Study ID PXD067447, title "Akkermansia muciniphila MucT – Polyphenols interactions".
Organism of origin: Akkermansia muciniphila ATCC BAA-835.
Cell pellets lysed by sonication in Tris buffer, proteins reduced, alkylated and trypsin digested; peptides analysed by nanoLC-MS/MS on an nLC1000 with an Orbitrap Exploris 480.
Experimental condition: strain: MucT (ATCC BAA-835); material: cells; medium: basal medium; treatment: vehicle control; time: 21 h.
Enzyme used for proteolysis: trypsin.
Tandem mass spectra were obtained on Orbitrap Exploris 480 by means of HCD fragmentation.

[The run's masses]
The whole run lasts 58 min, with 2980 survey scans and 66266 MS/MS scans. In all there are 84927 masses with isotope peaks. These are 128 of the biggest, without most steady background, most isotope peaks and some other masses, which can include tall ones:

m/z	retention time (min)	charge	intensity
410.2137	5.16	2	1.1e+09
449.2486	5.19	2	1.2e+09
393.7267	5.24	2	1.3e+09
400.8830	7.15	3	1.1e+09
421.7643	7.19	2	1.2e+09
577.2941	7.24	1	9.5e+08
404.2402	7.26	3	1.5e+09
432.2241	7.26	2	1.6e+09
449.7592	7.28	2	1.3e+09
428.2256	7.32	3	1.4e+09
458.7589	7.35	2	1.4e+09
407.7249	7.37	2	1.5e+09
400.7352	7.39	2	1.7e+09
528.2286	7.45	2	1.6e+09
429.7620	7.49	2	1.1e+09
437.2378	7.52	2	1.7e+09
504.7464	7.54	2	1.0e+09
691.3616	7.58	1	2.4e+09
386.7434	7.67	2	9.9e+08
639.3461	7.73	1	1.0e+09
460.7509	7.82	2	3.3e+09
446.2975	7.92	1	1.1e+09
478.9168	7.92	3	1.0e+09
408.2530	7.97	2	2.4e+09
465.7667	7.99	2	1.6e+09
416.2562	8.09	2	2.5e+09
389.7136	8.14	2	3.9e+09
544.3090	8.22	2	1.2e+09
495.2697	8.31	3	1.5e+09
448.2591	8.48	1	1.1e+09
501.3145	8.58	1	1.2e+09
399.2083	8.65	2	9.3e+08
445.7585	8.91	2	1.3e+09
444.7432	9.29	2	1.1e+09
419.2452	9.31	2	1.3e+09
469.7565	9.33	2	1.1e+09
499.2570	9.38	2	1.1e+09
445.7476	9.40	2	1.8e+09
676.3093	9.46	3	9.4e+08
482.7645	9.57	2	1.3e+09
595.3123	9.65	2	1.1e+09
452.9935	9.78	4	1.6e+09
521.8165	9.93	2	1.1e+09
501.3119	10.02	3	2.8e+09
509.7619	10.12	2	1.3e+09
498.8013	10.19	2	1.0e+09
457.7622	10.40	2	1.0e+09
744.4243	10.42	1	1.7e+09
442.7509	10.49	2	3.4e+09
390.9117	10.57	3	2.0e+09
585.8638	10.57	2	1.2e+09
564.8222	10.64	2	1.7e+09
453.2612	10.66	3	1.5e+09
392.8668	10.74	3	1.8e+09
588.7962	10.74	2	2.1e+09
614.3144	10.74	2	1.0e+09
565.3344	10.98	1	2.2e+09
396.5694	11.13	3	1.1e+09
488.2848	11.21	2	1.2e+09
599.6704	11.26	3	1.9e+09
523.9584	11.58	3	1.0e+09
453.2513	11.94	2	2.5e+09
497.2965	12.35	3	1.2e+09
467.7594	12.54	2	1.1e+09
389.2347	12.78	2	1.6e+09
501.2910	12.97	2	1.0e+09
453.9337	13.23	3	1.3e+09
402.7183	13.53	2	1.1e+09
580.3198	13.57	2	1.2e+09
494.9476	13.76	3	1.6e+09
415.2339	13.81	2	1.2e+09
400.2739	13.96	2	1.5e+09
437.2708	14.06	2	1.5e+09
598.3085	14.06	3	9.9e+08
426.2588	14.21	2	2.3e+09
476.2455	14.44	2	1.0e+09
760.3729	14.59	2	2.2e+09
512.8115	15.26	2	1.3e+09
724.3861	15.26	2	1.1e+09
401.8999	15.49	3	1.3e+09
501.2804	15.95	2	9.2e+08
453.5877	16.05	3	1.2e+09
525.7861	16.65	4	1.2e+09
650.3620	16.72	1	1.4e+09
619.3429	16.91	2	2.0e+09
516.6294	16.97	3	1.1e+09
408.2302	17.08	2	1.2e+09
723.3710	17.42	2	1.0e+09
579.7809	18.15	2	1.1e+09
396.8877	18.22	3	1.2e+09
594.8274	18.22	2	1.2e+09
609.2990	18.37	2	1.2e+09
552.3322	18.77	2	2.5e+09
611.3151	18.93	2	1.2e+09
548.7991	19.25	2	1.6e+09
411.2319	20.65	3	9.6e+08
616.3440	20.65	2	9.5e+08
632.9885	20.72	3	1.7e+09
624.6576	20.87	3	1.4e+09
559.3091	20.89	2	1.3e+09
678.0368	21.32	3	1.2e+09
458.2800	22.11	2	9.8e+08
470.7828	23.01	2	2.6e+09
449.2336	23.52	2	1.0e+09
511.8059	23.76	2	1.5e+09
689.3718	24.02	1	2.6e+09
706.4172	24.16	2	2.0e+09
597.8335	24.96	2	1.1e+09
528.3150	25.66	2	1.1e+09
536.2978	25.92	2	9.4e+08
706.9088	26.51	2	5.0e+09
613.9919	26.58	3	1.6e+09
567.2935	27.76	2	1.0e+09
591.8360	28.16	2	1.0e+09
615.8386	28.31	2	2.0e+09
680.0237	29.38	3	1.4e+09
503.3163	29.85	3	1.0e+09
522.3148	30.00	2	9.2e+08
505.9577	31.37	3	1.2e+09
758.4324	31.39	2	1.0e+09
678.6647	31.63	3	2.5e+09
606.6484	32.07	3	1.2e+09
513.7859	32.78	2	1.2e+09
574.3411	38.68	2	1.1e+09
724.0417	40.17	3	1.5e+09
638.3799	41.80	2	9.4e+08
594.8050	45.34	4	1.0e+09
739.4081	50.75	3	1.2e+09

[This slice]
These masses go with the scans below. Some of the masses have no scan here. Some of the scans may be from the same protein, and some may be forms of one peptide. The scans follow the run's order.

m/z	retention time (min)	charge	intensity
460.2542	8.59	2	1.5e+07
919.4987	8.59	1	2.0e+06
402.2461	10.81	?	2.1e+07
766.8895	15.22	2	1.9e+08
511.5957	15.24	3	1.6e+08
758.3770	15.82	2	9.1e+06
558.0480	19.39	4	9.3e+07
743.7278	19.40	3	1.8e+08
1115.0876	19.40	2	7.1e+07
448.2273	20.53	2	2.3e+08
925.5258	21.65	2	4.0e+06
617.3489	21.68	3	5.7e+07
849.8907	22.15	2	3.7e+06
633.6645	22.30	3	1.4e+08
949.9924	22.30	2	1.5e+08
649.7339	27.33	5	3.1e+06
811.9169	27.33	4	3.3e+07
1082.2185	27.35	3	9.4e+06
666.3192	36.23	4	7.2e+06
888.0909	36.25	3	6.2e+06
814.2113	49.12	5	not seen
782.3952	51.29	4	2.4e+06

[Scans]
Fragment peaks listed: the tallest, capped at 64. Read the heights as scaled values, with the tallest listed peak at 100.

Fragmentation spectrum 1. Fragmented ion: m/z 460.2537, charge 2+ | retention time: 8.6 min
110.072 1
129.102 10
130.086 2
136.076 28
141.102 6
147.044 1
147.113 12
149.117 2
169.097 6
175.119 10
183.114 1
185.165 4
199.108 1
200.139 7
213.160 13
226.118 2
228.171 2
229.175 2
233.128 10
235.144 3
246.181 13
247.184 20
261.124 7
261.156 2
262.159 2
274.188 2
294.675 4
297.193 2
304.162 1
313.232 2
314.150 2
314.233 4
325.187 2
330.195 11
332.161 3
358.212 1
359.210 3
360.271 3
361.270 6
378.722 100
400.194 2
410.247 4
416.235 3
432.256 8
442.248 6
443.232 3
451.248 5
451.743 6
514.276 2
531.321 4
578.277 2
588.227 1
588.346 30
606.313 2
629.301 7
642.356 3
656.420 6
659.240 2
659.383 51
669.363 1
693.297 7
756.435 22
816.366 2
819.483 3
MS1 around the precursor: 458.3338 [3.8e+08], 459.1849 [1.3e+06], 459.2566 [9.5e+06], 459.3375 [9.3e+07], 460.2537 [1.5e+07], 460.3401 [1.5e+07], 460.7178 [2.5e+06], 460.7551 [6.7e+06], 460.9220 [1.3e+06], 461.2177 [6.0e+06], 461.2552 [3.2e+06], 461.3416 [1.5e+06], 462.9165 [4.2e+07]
Interpreted peaks: immonium Y (136.076) | internal PA-CO (141.102) | internal PA (169.097) | y1 (175.119) | internal PAG (226.118) | internal VK (228.171) | a2 (233.128) | b2 (261.124) | y5(2+) (294.675) | y2 (304.162) | b3-H2O (314.150) | internal PAGV (325.187) | y6(2+) (330.195) | b3 (332.161) | y7(2+) (378.722) | y3 (432.256) | precursor-H2O(2+) (451.248) | precursor-NH3(2+) (451.743) | y4 (531.321) | y5 (588.346) | y6-NH3 (642.356) | y6 (659.383) | y7 (756.435)
Interpretation: YPAGVKER
How sure: 99%
Other contenders: nothing close
Protein: exo-alpha-sialidase (Amuc_0625, B2UPI5)

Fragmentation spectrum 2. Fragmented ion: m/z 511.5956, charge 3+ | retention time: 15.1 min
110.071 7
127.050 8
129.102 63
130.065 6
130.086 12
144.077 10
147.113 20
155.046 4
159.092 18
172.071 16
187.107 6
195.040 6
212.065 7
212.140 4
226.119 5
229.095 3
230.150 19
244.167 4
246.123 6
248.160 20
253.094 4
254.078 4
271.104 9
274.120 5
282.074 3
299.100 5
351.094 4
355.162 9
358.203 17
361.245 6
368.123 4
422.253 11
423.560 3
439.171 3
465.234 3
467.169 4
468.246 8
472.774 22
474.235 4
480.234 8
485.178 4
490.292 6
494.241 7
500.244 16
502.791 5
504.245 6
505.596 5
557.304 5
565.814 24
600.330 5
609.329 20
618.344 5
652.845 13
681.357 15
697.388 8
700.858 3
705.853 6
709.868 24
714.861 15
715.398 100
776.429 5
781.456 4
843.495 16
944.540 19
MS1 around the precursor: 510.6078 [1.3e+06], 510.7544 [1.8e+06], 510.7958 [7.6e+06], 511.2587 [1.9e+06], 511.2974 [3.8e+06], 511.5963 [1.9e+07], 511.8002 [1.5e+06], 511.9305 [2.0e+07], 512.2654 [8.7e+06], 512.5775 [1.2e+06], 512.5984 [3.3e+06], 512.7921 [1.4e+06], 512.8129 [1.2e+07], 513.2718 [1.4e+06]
Interpreted peaks: y1-H2O (129.102) | y1-NH3 (130.086) | a2 (144.077) | y1 (147.113) | b2-NH3 (155.046) | immonium W (159.092) | b2 (172.071) | b3-NH3 (212.065) | internal PQ (226.119) | b3 (229.095) | y2-H2O (230.150) | internal SW-CO (246.123) | y2 (248.160) | internal SW (274.120) | b4-NH3 (299.100) | internal PQE (355.162) | y6(2+) (358.203) | y3 (361.245) | y7(2+) (422.253) | internal PQEI (468.246) | y8(2+) (472.774) | y4 (490.292) | precursor-H2O(3+) (505.596) | y9-NH3(2+) (557.304) | y9(2+) (565.814) | y5-H2O (600.330) | y10(2+) (609.329) | y5 (618.344) | y11(2+) (652.845) | y12(2+) (681.357) | y6-H2O (697.388) | y13-H2O(2+) (700.858) | y13(2+) (709.868) | y6 (715.398) | y7 (843.495) | y8 (944.540)
Interpretation: NGGSSWTKPQEITK
How sure: 99%
Other contenders: nothing close
Protein: exo-alpha-sialidase (Amuc_0625, B2UPI5)

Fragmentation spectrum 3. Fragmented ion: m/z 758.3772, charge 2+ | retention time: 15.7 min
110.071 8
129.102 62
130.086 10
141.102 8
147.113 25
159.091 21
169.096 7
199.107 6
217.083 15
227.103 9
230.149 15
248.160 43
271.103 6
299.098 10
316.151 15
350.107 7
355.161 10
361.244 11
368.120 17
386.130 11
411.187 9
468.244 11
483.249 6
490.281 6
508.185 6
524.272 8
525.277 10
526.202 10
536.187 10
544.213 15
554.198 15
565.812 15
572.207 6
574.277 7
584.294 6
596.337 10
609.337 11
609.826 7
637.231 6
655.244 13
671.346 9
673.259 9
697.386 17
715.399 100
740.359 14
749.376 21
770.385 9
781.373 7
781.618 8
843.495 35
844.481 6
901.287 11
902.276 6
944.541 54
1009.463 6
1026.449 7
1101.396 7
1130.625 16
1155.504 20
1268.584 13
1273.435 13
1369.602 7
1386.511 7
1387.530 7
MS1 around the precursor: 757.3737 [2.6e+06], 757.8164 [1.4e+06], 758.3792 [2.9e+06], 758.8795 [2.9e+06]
Compared with scan 2, the neutral mass is about 17.03 Da lighter. The peaks in common include scan 2's y2, y3, y4, y6, y7, y8, y9(2+) and y10(2+).
Interpreted peaks: y1-H2O (129.102) | y1-NH3 (130.086) | y1 (147.113) | immonium W (159.091) | y2-H2O (230.149) | y2 (248.160) | a4 (271.103) | b4 (299.098) | internal PQE (355.161) | y3 (361.244) | b5-H2O (368.120) | b5 (386.130) | internal PQEI (468.244) | y4 (490.281) | a6 (544.213) | b6-H2O (554.198) | y9(2+) (565.812) | b6 (572.207) | y10(2+) (609.337) | b7-H2O (655.244) | b7 (673.259) | y6-H2O (697.386) | y6 (715.399) | precursor-H2O(2+) (749.376) | y7 (843.495) | y8 (944.541) | y9 (1130.625) | b11 (1155.504) | b12 (1268.584)
Interpretation: N(-17.03)GGSSWTKPQEITK
How sure: 70%
Other contenders: nothing close
Protein: exo-alpha-sialidase (Amuc_0625, B2UPI5), if the peptide is right

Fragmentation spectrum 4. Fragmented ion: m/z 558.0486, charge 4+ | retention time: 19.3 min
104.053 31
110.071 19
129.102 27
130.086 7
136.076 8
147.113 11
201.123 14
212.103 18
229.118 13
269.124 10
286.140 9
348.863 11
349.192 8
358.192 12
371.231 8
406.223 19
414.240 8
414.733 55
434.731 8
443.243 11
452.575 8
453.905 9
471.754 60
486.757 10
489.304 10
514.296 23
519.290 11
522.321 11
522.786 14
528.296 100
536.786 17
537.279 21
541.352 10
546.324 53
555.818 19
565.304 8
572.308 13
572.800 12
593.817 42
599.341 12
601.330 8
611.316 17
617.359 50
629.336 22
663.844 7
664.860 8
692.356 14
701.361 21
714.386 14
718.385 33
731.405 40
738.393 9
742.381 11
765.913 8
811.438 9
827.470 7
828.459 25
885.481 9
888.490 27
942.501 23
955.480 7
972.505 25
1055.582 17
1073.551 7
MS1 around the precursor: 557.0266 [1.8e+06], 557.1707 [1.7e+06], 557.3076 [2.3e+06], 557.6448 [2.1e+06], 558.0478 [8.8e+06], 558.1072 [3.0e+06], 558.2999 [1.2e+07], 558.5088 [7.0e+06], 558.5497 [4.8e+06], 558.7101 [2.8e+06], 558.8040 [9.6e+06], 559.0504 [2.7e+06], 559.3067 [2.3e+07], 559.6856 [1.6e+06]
Interpreted peaks: immonium M (104.053) | y1-H2O (129.102) | y1-NH3 (130.086) | y1 (147.113) | internal DI-CO (201.123) | internal PN (212.103) | internal DI (229.118) | internal GPN (269.124) | y3-NH3 (371.231) | y8-NH3(2+) (406.223) | b8(2+) (414.240) | y8(2+) (414.733) | y9-NH3(2+) (434.731) | y9(2+) (443.243) | b9(2+) (471.754) | y10(2+) (486.757) | y4 (489.304) | b10-H2O(2+) (519.290) | b10(2+) (528.296) | y5 (546.324) | b11(2+) (593.817) | y6 (617.359) | b12(2+) (629.336) | b13-H2O(2+) (663.844) | b14-H2O(2+) (692.356) | b14(2+) (701.361) | y7 (731.405) | y15-H2O(2+) (742.381) | y8-NH3 (811.438) | b8 (827.470) | y8 (828.459) | y9 (885.481) | b9 (942.501) | y10-NH3 (955.480) | y10 (972.505) | b10 (1055.582)
Interpretation: TTKRPSGVDIMASGPNAGTQLK
How sure: 99%
Other contenders: nothing close
Protein: exo-alpha-sialidase (Amuc_0625, B2UPI5)

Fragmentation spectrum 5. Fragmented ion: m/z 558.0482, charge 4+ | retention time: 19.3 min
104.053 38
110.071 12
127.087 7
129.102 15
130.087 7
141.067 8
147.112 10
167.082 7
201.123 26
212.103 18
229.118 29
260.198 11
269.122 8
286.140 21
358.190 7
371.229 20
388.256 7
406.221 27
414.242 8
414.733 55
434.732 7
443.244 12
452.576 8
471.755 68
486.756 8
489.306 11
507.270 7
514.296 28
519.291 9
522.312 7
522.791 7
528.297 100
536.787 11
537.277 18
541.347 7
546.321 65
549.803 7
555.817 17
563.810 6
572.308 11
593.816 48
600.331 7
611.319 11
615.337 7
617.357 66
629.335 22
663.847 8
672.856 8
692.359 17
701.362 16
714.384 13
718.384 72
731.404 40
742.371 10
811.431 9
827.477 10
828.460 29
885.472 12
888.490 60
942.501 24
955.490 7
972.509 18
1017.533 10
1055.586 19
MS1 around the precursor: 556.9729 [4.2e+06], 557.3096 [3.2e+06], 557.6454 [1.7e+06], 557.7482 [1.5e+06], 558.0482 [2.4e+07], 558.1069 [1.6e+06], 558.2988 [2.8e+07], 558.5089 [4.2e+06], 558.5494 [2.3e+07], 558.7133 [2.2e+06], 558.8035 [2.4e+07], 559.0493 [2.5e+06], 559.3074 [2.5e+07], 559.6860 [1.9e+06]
Same precursor as scan 4 and at about the same time. Recurring here: that scan's y6, y7, y8, y8(2+), y9, y9(2+), y10 and y10(2+).
Interpreted peaks: immonium M (104.053) | y1-H2O (129.102) | y1-NH3 (130.087) | y1 (147.112) | internal PN (212.103) | y2 (260.198) | y3-NH3 (371.229) | y3 (388.256) | y8-NH3(2+) (406.221) | b8(2+) (414.242) | y8(2+) (414.733) | y9-NH3(2+) (434.732) | y9(2+) (443.244) | b9(2+) (471.755) | y10(2+) (486.756) | y4 (489.306) | b10-H2O(2+) (519.291) | b10(2+) (528.297) | y5 (546.321) | b11(2+) (593.816) | y6-NH3 (600.331) | y6 (617.357) | b12(2+) (629.335) | b13-H2O(2+) (663.847) | b13(2+) (672.856) | b14-H2O(2+) (692.359) | b14(2+) (701.362) | y7-NH3 (714.384) | y7 (731.404) | y8-NH3 (811.431) | b8 (827.477) | y8 (828.460) | y9 (885.472) | b9 (942.501) | y10-NH3 (955.490) | y10 (972.509) | b10 (1055.586)
Interpretation: TTKRPSGVDIMASGPNAGTQLK
How sure: 99%
Other contenders: nothing close
Protein: exo-alpha-sialidase (Amuc_0625, B2UPI5)
Likely also present: VEGITASNLGR [z=2] - b2 (229.118) | b3 (286.140) | y7 (718.384) | y9 (888.490) | y10 (1017.533)

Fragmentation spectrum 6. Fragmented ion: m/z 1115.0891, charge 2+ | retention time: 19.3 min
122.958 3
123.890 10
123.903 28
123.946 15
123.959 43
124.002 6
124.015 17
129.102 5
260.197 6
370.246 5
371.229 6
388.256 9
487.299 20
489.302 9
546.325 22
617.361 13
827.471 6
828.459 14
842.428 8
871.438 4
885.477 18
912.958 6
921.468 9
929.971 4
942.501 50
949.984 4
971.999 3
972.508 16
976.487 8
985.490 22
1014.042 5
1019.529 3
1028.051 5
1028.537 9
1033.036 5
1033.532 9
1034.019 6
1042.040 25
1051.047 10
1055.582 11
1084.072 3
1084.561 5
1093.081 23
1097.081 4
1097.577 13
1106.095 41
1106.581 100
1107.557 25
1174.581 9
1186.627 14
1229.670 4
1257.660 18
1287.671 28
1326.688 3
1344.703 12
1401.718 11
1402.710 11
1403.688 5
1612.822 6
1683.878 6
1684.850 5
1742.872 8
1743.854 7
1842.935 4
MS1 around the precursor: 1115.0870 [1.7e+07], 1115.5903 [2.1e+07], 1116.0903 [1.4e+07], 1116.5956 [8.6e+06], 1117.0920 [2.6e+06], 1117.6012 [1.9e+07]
The same neutral mass as scan 5, in a different charge state and at about the same time. Recurring here: scan 5's y2, y3, y4, y5, y6, y8, y9 and y10.
Interpreted peaks: y1-H2O (129.102) | y2 (260.197) | y3-H2O (370.246) | y3-NH3 (371.229) | y3 (388.256) | b4 (487.299) | y4 (489.302) | y5 (546.325) | y6 (617.361) | b8 (827.471) | y8 (828.459) | b17(2+) (842.428) | y9 (885.477) | b19-NH3(2+) (912.958) | b19(2+) (921.468) | b9 (942.501) | y19(2+) (949.984) | y10 (972.508) | b20-H2O(2+) (976.487) | b20(2+) (985.490) | y20(2+) (1014.042) | b21-H2O(2+) (1033.036) | b21-NH3(2+) (1033.532) | b21(2+) (1042.040) | b10 (1055.582) | precursor-H2O(2+) (1106.095) | precursor-NH3(2+) (1106.581) | y12 (1174.581) | b11 (1186.627) | a12 (1229.670) | b12 (1257.660) | y13 (1287.671) | b13-H2O (1326.688) | b13 (1344.703) | b14 (1401.718) | y14 (1402.710) | b16 (1612.822) | y18 (1742.872)
Interpretation: TTKRPSGVDIMASGPNAGTQLK
How sure: 99%
Other contenders: nothing close
Protein: exo-alpha-sialidase (Amuc_0625, B2UPI5)

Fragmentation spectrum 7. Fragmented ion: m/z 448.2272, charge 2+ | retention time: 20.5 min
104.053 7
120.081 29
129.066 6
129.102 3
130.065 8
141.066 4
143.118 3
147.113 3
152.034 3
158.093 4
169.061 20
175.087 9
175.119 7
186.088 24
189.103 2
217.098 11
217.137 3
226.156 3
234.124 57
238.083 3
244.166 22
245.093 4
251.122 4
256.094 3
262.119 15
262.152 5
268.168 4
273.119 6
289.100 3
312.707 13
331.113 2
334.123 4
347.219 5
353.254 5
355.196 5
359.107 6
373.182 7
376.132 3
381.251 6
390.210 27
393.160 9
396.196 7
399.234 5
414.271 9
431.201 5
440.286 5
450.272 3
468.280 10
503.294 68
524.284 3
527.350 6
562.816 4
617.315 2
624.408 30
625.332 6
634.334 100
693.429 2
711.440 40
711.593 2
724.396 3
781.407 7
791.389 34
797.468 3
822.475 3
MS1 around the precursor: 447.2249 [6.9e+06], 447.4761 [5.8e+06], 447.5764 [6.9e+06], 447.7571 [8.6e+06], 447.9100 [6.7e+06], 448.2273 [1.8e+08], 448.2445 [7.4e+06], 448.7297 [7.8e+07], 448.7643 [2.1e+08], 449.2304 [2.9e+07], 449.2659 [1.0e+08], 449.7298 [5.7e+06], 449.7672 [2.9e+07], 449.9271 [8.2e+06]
Interpreted peaks: immonium M (104.053) | immonium F (120.081) | y1-NH3 (158.093) | y1 (175.119) | a2 (234.124) | b2-NH3 (245.093) | b2 (262.119) | y2 (262.152) | y3-NH3 (373.182) | b3-NH3 (376.132) | y3 (390.210) | b3 (393.160) | y4 (503.294) | y5-NH3 (617.315) | y5 (634.334) | y6 (781.407)
Interpretation: NFMIQSR
How sure: 99%
Other contenders: nothing close
Protein: exo-alpha-sialidase (Amuc_0625, B2UPI5)
Likely also present: GQSPLGLPK [z=2] - y1 (147.113) | b2 (186.088) | y2 (244.166) | b3 (273.119) | y4 (414.271) | y6 (624.408) | y7 (711.440)

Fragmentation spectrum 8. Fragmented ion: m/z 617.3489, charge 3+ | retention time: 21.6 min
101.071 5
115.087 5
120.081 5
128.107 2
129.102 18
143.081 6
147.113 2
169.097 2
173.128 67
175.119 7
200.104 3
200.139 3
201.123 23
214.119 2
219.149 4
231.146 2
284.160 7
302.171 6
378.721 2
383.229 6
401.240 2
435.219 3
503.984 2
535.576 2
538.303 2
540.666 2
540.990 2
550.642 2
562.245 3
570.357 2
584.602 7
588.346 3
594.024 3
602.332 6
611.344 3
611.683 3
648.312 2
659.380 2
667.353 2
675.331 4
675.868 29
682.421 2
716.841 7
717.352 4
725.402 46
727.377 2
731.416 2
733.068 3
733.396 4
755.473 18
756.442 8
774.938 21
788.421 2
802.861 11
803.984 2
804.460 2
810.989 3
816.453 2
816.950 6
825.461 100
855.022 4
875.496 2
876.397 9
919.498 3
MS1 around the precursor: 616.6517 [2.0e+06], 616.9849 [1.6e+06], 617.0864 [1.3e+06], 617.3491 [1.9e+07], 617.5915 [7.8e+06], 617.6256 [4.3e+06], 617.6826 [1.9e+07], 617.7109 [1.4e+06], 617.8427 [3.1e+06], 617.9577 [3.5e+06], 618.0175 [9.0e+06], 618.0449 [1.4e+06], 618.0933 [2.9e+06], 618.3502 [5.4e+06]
Relative to scan 1, the neutral mass is about 930.53 Da heavier. The peaks in common include that scan's y1, y5, y6, y7 and y7(2+).
Interpreted peaks: immonium Q (101.071) | immonium F (120.081) | internal PA (169.097) | a2 (173.128) | y1 (175.119) | b2 (201.123) | b3-H2O (284.160) | b3 (302.171) | y7(2+) (378.721) | b4-H2O (383.229) | b4 (401.240) | y9(2+) (538.303) | y14(3+) (550.642) | y5 (588.346) | y10(2+) (602.332) | precursor-H2O(3+) (611.344) | precursor-H2O(3+) iso1 (611.683) | y6 (659.380) | y11-NH3(2+) (667.353) | y11(2+) (675.868) | y12(2+) (725.402) | y7 (756.442) | y13(2+) (774.938) | y14-H2O(2+) (816.453) | y14-NH3(2+) (816.950) | y14(2+) (825.461) | y8 (919.498)
Interpretation: TVTVVFQRYPAGVKER
How sure: 99%
Other contenders: nothing close
Protein: exo-alpha-sialidase (Amuc_0625, B2UPI5)

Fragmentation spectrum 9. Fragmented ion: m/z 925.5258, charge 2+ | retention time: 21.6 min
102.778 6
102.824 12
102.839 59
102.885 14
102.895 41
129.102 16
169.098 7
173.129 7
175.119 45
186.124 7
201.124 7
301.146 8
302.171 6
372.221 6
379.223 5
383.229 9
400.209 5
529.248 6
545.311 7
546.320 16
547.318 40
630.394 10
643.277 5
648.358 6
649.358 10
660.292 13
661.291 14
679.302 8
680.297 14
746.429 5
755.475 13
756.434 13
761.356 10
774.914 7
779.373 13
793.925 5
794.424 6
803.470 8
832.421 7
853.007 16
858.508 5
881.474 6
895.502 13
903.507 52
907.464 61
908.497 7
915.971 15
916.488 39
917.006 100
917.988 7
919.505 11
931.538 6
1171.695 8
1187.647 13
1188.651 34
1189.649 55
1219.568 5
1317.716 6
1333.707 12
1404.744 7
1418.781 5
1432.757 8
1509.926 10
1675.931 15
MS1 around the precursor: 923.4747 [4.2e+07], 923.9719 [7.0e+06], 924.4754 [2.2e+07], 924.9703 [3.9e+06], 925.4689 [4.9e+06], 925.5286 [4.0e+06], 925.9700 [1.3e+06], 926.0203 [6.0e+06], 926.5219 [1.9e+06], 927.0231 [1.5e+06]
The same neutral mass as scan 8, in a different charge state and at about the same time. Recurring here: scan 8's b2, b3, y1, y7 and y8.
Interpreted peaks: a2 (173.129) | y1 (175.119) | b2 (201.124) | b3 (302.171) | b4-H2O (383.229) | y7 (756.434) | precursor-NH3(2+) (917.006) | y8 (919.505) | b8 (931.538) | y11-NH3 (1333.707) | b13 (1418.781) | y12-NH3 (1432.757) | b15 (1675.931)
Interpretation: TVTVVFQRYPAGVKER
How sure: 90%
Other contenders: nothing close
Protein: exo-alpha-sialidase (Amuc_0625, B2UPI5)

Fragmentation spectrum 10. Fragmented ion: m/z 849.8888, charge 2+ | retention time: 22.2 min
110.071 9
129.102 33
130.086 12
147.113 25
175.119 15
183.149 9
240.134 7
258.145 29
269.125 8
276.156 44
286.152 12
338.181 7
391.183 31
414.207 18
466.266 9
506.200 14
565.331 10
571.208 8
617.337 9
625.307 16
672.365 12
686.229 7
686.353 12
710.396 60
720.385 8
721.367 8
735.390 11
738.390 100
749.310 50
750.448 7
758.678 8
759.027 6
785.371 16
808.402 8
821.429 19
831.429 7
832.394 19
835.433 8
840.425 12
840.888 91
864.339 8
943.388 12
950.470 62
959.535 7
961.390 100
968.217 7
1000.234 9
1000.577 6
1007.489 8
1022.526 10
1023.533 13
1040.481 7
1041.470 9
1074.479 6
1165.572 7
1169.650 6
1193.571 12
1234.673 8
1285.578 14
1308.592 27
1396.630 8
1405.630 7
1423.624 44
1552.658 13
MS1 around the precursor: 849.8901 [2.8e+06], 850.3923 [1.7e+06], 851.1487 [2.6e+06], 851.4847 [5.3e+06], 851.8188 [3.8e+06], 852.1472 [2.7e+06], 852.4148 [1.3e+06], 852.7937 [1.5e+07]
Interpreted peaks: y1-H2O (129.102) | y1-NH3 (130.086) | y1 (147.113) | y2-H2O (258.145) | b2-NH3 (269.125) | y2 (276.156) | b2 (286.152) | y3 (391.183) | b3 (414.207) | b5 (625.307) | a6 (710.396) | b6-H2O (720.385) | b6-NH3 (721.367) | b6 (738.390) | y6 (749.310) | y13(2+) (785.371) | b7 (835.433) | precursor-H2O(2+) (840.888) | y7 (864.339) | y8-H2O (943.388) | b8 (950.470) | y8 (961.390) | b9 (1007.489) | y9 (1074.479) | a10 (1165.572) | b10 (1193.571) | y11 (1285.578) | b11 (1308.592) | b12 (1423.624) | b13 (1552.658)
Interpretation: ERQPNIPDGWDDEK
How sure: 99%
Other contenders: nothing close
Protein: exo-alpha-sialidase (Amuc_0625, B2UPI5)

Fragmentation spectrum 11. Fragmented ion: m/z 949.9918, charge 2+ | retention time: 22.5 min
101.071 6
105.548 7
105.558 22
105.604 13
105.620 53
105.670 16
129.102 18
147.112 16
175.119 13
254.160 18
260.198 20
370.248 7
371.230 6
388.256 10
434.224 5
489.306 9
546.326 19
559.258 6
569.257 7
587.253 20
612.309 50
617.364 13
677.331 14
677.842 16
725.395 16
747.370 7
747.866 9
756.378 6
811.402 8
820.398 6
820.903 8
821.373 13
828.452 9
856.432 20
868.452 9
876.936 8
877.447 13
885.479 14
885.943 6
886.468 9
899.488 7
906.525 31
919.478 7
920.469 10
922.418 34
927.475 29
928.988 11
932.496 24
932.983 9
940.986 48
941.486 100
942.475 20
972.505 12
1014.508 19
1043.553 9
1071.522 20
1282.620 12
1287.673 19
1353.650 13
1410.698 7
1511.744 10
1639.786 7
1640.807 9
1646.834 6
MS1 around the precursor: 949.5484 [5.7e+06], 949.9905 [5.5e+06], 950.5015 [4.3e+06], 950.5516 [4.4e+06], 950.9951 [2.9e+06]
Against scan 6, the neutral mass is about 330.19 Da lighter. Shared peaks include that scan's y3, y4, y5, y6, y8, y9, y10 and y13. Shifted by that mass: that scan's b9 to 612.309 (b6 here), b10 to 725.395 (b7 here), b11 to 856.432 (b8 here), b12 to 927.475 (b9 here), b13 to 1014.508 (b10 here).
Interpreted peaks: immonium Q (101.071) | y1-H2O (129.102) | y1 (147.112) | b2 (254.160) | y2 (260.198) | y3-H2O (370.248) | y3-NH3 (371.230) | y3 (388.256) | y4 (489.306) | y5 (546.326) | b6 (612.309) | y6 (617.364) | b14(2+) (677.331) | b7 (725.395) | b16-H2O(2+) (747.370) | b16-NH3(2+) (747.866) | b16(2+) (756.378) | b17-H2O(2+) (811.402) | b17(2+) (820.398) | b17(2+) iso1 (820.903) | y8 (828.452) | b8 (856.432) | y9-NH3 (868.452) | b18(2+) (876.936) | y9 (885.479) | b9 (927.475) | precursor-H2O(2+) (940.986) | precursor-NH3(2+) (941.486) | y10 (972.505) | b10 (1014.508) | y11 (1043.553) | b11 (1071.522) | b13 (1282.620) | y13 (1287.673) | b14 (1353.650) | b15 (1410.698) | b16 (1511.744) | b17 (1639.786)
Interpretation: RPSGVDIMASGPNAGTQLK
How sure: 99%
Other contenders: nothing close
Protein: exo-alpha-sialidase (Amuc_0625, B2UPI5)

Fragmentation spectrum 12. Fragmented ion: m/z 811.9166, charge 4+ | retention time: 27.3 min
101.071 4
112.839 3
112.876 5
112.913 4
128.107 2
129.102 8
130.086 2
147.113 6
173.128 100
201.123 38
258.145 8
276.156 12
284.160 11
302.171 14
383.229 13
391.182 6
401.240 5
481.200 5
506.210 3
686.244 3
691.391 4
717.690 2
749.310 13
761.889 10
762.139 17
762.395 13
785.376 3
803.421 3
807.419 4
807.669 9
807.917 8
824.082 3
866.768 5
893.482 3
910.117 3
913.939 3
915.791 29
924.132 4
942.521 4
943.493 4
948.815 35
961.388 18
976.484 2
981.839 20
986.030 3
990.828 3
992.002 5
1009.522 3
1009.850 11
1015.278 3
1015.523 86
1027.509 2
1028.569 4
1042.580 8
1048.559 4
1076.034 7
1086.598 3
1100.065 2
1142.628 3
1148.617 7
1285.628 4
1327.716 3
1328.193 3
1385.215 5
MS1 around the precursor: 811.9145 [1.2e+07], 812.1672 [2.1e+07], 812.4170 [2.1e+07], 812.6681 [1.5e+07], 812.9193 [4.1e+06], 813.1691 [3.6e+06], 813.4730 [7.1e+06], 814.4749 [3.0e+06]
Against scan 8, this peptide measures about 1394.61 Da heavier. Shared peaks include that scan's b2, b3 and b4. Moved by the same mass, divided by the ion's charge: scan 8's y7(2+) to 1076.034 (y19(2+) here), y14(3+) to 1015.523 (y26(3+) here).
Interpreted peaks: immonium Q (101.071) | y1-H2O (129.102) | y1-NH3 (130.086) | y1 (147.113) | a2 (173.128) | b2 (201.123) | y2-H2O (258.145) | y2 (276.156) | b3-H2O (284.160) | b3 (302.171) | b4-H2O (383.229) | y3 (391.182) | b4 (401.240) | y8(2+) (481.200) | y4 (506.210) | internal PDGWDD (686.244) | y19(3+) (717.690) | y6 (749.310) | y26(4+) (761.889) | y26(4+) iso1 (762.139) | y26(4+) iso2 (762.395) | y13(2+) (785.376) | precursor-H2O(4+) (807.419) | precursor-NH3(4+) (807.669) | precursor-NH3(4+) iso1 (807.917) | y21(3+) (824.082) | y22(3+) (866.768) | y15(2+) (913.939) | y23(3+) (915.791) | y24(3+) (948.815) | y8 (961.388) | y25(3+) (981.839) | y17(2+) (992.002) | y26(3+) (1015.523) | y18(2+) (1027.509) | y19(2+) (1076.034) | b20(2+) (1142.628)
Interpretation: TVTVVFQRYPAGVKERQPNIPDGWDDEK
How sure: 99%
Other contenders: nothing close
Protein: exo-alpha-sialidase (Amuc_0625, B2UPI5)

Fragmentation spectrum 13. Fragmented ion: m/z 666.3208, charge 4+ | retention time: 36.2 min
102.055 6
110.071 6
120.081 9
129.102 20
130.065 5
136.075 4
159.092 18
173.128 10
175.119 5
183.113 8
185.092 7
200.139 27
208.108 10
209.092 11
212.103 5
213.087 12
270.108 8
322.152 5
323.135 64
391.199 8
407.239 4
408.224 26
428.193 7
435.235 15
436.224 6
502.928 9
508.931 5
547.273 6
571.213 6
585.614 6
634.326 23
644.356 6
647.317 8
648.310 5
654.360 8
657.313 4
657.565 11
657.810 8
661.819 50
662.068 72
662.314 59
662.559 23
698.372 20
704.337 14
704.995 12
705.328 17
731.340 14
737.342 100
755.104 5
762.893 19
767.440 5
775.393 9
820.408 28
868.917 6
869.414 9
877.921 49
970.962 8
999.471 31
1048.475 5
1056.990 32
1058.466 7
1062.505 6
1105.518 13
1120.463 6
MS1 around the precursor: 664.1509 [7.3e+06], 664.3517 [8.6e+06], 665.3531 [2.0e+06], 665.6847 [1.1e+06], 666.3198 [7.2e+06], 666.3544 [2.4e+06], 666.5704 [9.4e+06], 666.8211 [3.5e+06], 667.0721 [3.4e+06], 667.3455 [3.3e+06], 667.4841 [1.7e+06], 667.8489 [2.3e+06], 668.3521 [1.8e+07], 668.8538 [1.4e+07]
Interpreted peaks: immonium E (102.055) | immonium F (120.081) | immonium W (159.092) | y1 (175.119) | internal PD-CO (185.092) | b2-H2O (208.108) | b2-NH3 (209.092) | internal PN (212.103) | internal PD (213.087) | internal PDG (270.108) | b3-H2O (322.152) | b3-NH3 (323.135) | b4-H2O (435.235) | b4-NH3 (436.224) | y12(3+) (508.931) | y13(3+) (547.273) | internal PDGWD (571.213) | y14(3+) (585.614) | b6-H2O (647.317) | precursor-H2O(4+) (661.819) | precursor-NH3(4+) (662.068) | precursor-NH3(4+) iso1 (662.314) | precursor-NH3(4+) iso2 (662.559) | y11(2+) (698.372) | b7-H2O (704.337) | y17(3+) (704.995) | b7-NH3 (705.328) | y18(3+) (737.342) | y12(2+) (762.893) | y13(2+) (820.408) | y14-H2O(2+) (868.917) | y14-NH3(2+) (869.414) | y14(2+) (877.921) | y15(2+) (970.962) | y16(2+) (999.471) | y17-NH3(2+) (1048.475) | y17(2+) (1056.990) | y18(2+) (1105.518) | b10-H2O (1120.463)
Interpretation: QPNIPDGWDDEKCIRNFMIQSR
How sure: 99%
Other contenders: nothing close
Protein: exo-alpha-sialidase (Amuc_0625, B2UPI5)

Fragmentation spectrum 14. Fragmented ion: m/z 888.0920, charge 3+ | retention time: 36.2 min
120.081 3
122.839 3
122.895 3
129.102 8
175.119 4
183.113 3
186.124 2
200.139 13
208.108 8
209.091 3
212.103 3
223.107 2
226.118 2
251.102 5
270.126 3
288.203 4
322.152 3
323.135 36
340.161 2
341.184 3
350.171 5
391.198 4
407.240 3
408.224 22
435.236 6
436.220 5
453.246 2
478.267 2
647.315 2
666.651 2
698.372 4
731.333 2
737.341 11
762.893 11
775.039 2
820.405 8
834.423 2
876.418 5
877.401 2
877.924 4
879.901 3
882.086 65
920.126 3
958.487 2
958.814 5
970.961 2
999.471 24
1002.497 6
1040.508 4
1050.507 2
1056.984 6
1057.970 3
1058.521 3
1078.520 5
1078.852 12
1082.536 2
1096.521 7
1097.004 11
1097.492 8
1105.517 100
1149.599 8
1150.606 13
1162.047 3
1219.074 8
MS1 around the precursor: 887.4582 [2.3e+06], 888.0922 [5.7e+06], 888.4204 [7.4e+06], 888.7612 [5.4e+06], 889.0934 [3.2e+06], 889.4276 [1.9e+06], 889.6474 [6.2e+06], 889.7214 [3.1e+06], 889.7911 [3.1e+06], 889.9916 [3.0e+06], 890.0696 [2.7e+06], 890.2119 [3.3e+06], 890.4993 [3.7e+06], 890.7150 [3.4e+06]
Same neutral mass as scan 13, at another charge and at about the same time. Shared peaks include that scan's y11(2+), y12(2+), y13(2+), y14(2+), y15(2+), y16(2+), y17(2+) and y18(2+).
Interpreted peaks: immonium F (120.081) | y1 (175.119) | b2-H2O (208.108) | b2-NH3 (209.091) | internal PN (212.103) | b2 (226.118) | b3-H2O (322.152) | b3-NH3 (323.135) | b3 (340.161) | b4-H2O (435.236) | b4-NH3 (436.220) | b4 (453.246) | b6-H2O (647.315) | y11(2+) (698.372) | y12(2+) (762.893) | y19(3+) (775.039) | y13(2+) (820.405) | y14(2+) (877.924) | precursor-H2O(3+) (882.086) | y15(2+) (970.961) | y16(2+) (999.471) | y17(2+) (1056.984) | y18-NH3(2+) (1097.004) | y18(2+) (1105.517) | y19(2+) (1162.047) | y20(2+) (1219.074)
Interpretation: QPNIPDGWDDEKCIRNFMIQSR
How sure: 99%
Other contenders: nothing close
Protein: exo-alpha-sialidase (Amuc_0625, B2UPI5)

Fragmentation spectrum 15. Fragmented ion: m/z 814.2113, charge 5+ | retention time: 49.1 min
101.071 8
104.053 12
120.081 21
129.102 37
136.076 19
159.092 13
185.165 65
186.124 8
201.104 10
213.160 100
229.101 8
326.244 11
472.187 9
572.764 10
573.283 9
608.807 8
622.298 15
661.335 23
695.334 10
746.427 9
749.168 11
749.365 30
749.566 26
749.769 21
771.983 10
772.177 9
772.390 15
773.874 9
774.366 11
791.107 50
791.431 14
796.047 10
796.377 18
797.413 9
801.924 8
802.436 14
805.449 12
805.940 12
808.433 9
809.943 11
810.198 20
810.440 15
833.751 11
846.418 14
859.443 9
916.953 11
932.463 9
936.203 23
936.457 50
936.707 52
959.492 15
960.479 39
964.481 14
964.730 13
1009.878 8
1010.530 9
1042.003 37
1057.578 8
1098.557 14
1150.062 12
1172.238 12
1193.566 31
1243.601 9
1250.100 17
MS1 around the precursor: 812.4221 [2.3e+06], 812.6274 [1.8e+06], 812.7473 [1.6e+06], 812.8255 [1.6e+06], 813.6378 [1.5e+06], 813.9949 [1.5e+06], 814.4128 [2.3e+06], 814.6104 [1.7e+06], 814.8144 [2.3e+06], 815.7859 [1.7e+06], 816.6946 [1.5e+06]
Interpreted peaks: immonium Q (101.071) | immonium M (104.053) | immonium F (120.081) | y1-H2O (129.102) | immonium Y (136.076) | immonium W (159.092) | a2 (185.165) | internal GK (186.124) | internal PM-CO (201.104) | b2 (213.160) | internal PM (229.101) | b3 (326.244) | internal PMNE (472.187) | y6 (661.335) | y34(5+) (749.168) | y34(5+) iso1 (749.365) | y34(5+) iso2 (749.566) | y34(5+) iso3 (749.769) | y22(3+) (796.047) | y22(3+) iso1 (796.377) | b7 (797.413) | y15(2+) (801.924) | y23(3+) (833.751) | y8 (846.418) | y16(2+) (859.443) | y17(2+) (916.953) | y9 (959.492) | y18(2+) (960.479) | y19(2+) (1042.003) | b10 (1098.557) | y21(2+) (1150.062) | y22(2+) (1193.566) | y23(2+) (1250.100)
Interpretation: LVIPMNEGPFGKWVISCIYSDDGGKSWKLGQPTANMK
How sure: 90%
Other contenders: nothing close
Protein: exo-alpha-sialidase (Amuc_0625, B2UPI5)

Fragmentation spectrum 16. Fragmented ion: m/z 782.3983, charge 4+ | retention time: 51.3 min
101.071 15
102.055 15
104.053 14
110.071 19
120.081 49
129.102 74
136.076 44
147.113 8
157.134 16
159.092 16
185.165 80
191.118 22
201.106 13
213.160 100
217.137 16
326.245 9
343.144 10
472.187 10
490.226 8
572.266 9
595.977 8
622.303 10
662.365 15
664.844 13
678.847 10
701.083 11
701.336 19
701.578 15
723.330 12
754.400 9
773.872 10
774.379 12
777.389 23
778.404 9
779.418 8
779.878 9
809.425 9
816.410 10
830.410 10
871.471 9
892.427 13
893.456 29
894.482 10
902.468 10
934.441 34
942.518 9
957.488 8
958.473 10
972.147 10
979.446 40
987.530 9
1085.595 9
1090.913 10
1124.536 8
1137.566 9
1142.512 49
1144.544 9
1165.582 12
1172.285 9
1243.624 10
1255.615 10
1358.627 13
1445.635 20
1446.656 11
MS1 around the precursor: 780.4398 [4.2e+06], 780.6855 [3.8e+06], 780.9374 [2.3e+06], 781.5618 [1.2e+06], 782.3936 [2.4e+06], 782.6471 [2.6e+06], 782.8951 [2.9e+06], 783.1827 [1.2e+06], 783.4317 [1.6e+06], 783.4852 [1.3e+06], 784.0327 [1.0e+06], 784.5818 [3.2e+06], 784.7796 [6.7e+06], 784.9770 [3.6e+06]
Compared with scan 15, this peptide measures about 940.46 Da lighter. Recurring here: scan 15's b2 and b3. Shifted by that mass, divided by the ion's charge: scan 15's y22(2+) to 723.330 (y13(2+) here), y23(2+) to 779.878 (y14(2+) here).
Interpreted peaks: immonium E (102.055) | immonium M (104.053) | immonium F (120.081) | y1-H2O (129.102) | immonium Y (136.076) | y1 (147.113) | immonium W (159.092) | a2 (185.165) | b2 (213.160) | b3 (326.245) | internal PMN (343.144) | internal PMNE (472.187) | y9(2+) (490.226) | y6 (662.365) | y25(4+) (701.083) | y25(4+) iso1 (701.336) | y13(2+) (723.330) | y7 (777.389) | b7-H2O (779.418) | y14(2+) (779.878) | y8 (892.427) | y25(3+) (934.441) | y26(3+) (972.147) | y9 (979.446) | b11-H2O (1137.566) | y10 (1142.512) | y21(2+) (1165.582) | y11 (1255.615) | y12 (1358.627) | y13 (1445.635)
Interpretation: LVIPMNEGPFGKWVISCIYSDDGGKSWK
How sure: 90%
Other contenders: nothing close
Protein: exo-alpha-sialidase (Amuc_0625, B2UPI5)

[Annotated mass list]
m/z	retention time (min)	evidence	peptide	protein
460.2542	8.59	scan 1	YPAGVKER	exo-alpha-sialidase (B2UPI5)
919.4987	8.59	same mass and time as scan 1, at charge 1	YPAGVKER	exo-alpha-sialidase (B2UPI5)
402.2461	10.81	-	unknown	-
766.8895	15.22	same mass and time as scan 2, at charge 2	NGGSSWTKPQEITK	exo-alpha-sialidase (B2UPI5)
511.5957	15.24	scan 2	NGGSSWTKPQEITK	exo-alpha-sialidase (B2UPI5)
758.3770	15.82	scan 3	N(-17.03)GGSSWTKPQEITK (uncertain)	exo-alpha-sialidase (B2UPI5), if the peptide is right
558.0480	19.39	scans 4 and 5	TTKRPSGVDIMASGPNAGTQLK	exo-alpha-sialidase (B2UPI5)
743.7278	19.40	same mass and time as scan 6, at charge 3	TTKRPSGVDIMASGPNAGTQLK	exo-alpha-sialidase (B2UPI5)
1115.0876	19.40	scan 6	TTKRPSGVDIMASGPNAGTQLK	exo-alpha-sialidase (B2UPI5)
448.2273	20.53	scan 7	NFMIQSR	exo-alpha-sialidase (B2UPI5)
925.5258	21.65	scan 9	TVTVVFQRYPAGVKER	exo-alpha-sialidase (B2UPI5)
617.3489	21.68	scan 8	TVTVVFQRYPAGVKER	exo-alpha-sialidase (B2UPI5)
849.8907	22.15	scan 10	ERQPNIPDGWDDEK	exo-alpha-sialidase (B2UPI5)
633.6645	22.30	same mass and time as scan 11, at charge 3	RPSGVDIMASGPNAGTQLK	exo-alpha-sialidase (B2UPI5)
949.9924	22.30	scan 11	RPSGVDIMASGPNAGTQLK	exo-alpha-sialidase (B2UPI5)
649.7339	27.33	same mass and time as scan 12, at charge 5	TVTVVFQRYPAGVKERQPNIPDGWDDEK	exo-alpha-sialidase (B2UPI5)
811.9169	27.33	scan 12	TVTVVFQRYPAGVKERQPNIPDGWDDEK	exo-alpha-sialidase (B2UPI5)
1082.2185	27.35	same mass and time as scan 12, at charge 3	TVTVVFQRYPAGVKERQPNIPDGWDDEK	exo-alpha-sialidase (B2UPI5)
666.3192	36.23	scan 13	QPNIPDGWDDEKCIRNFMIQSR	exo-alpha-sialidase (B2UPI5)
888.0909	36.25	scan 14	QPNIPDGWDDEKCIRNFMIQSR	exo-alpha-sialidase (B2UPI5)
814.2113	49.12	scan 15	LVIPMNEGPFGKWVISCIYSDDGGKSWKLGQPTANMK	exo-alpha-sialidase (B2UPI5)
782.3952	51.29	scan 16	LVIPMNEGPFGKWVISCIYSDDGGKSWK	exo-alpha-sialidase (B2UPI5)

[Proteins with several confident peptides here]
- Scans 1, 2, 4, 5, 6, 7, 8, 9, 10, 11, 12, 13, 14, 15 and 16: 11 peptides of exo-alpha-sialidase (Amuc_0625, B2UPI5). These scans cover residues 135-208 and 216-252 of its 419 residues. Scan 3 may belong here too.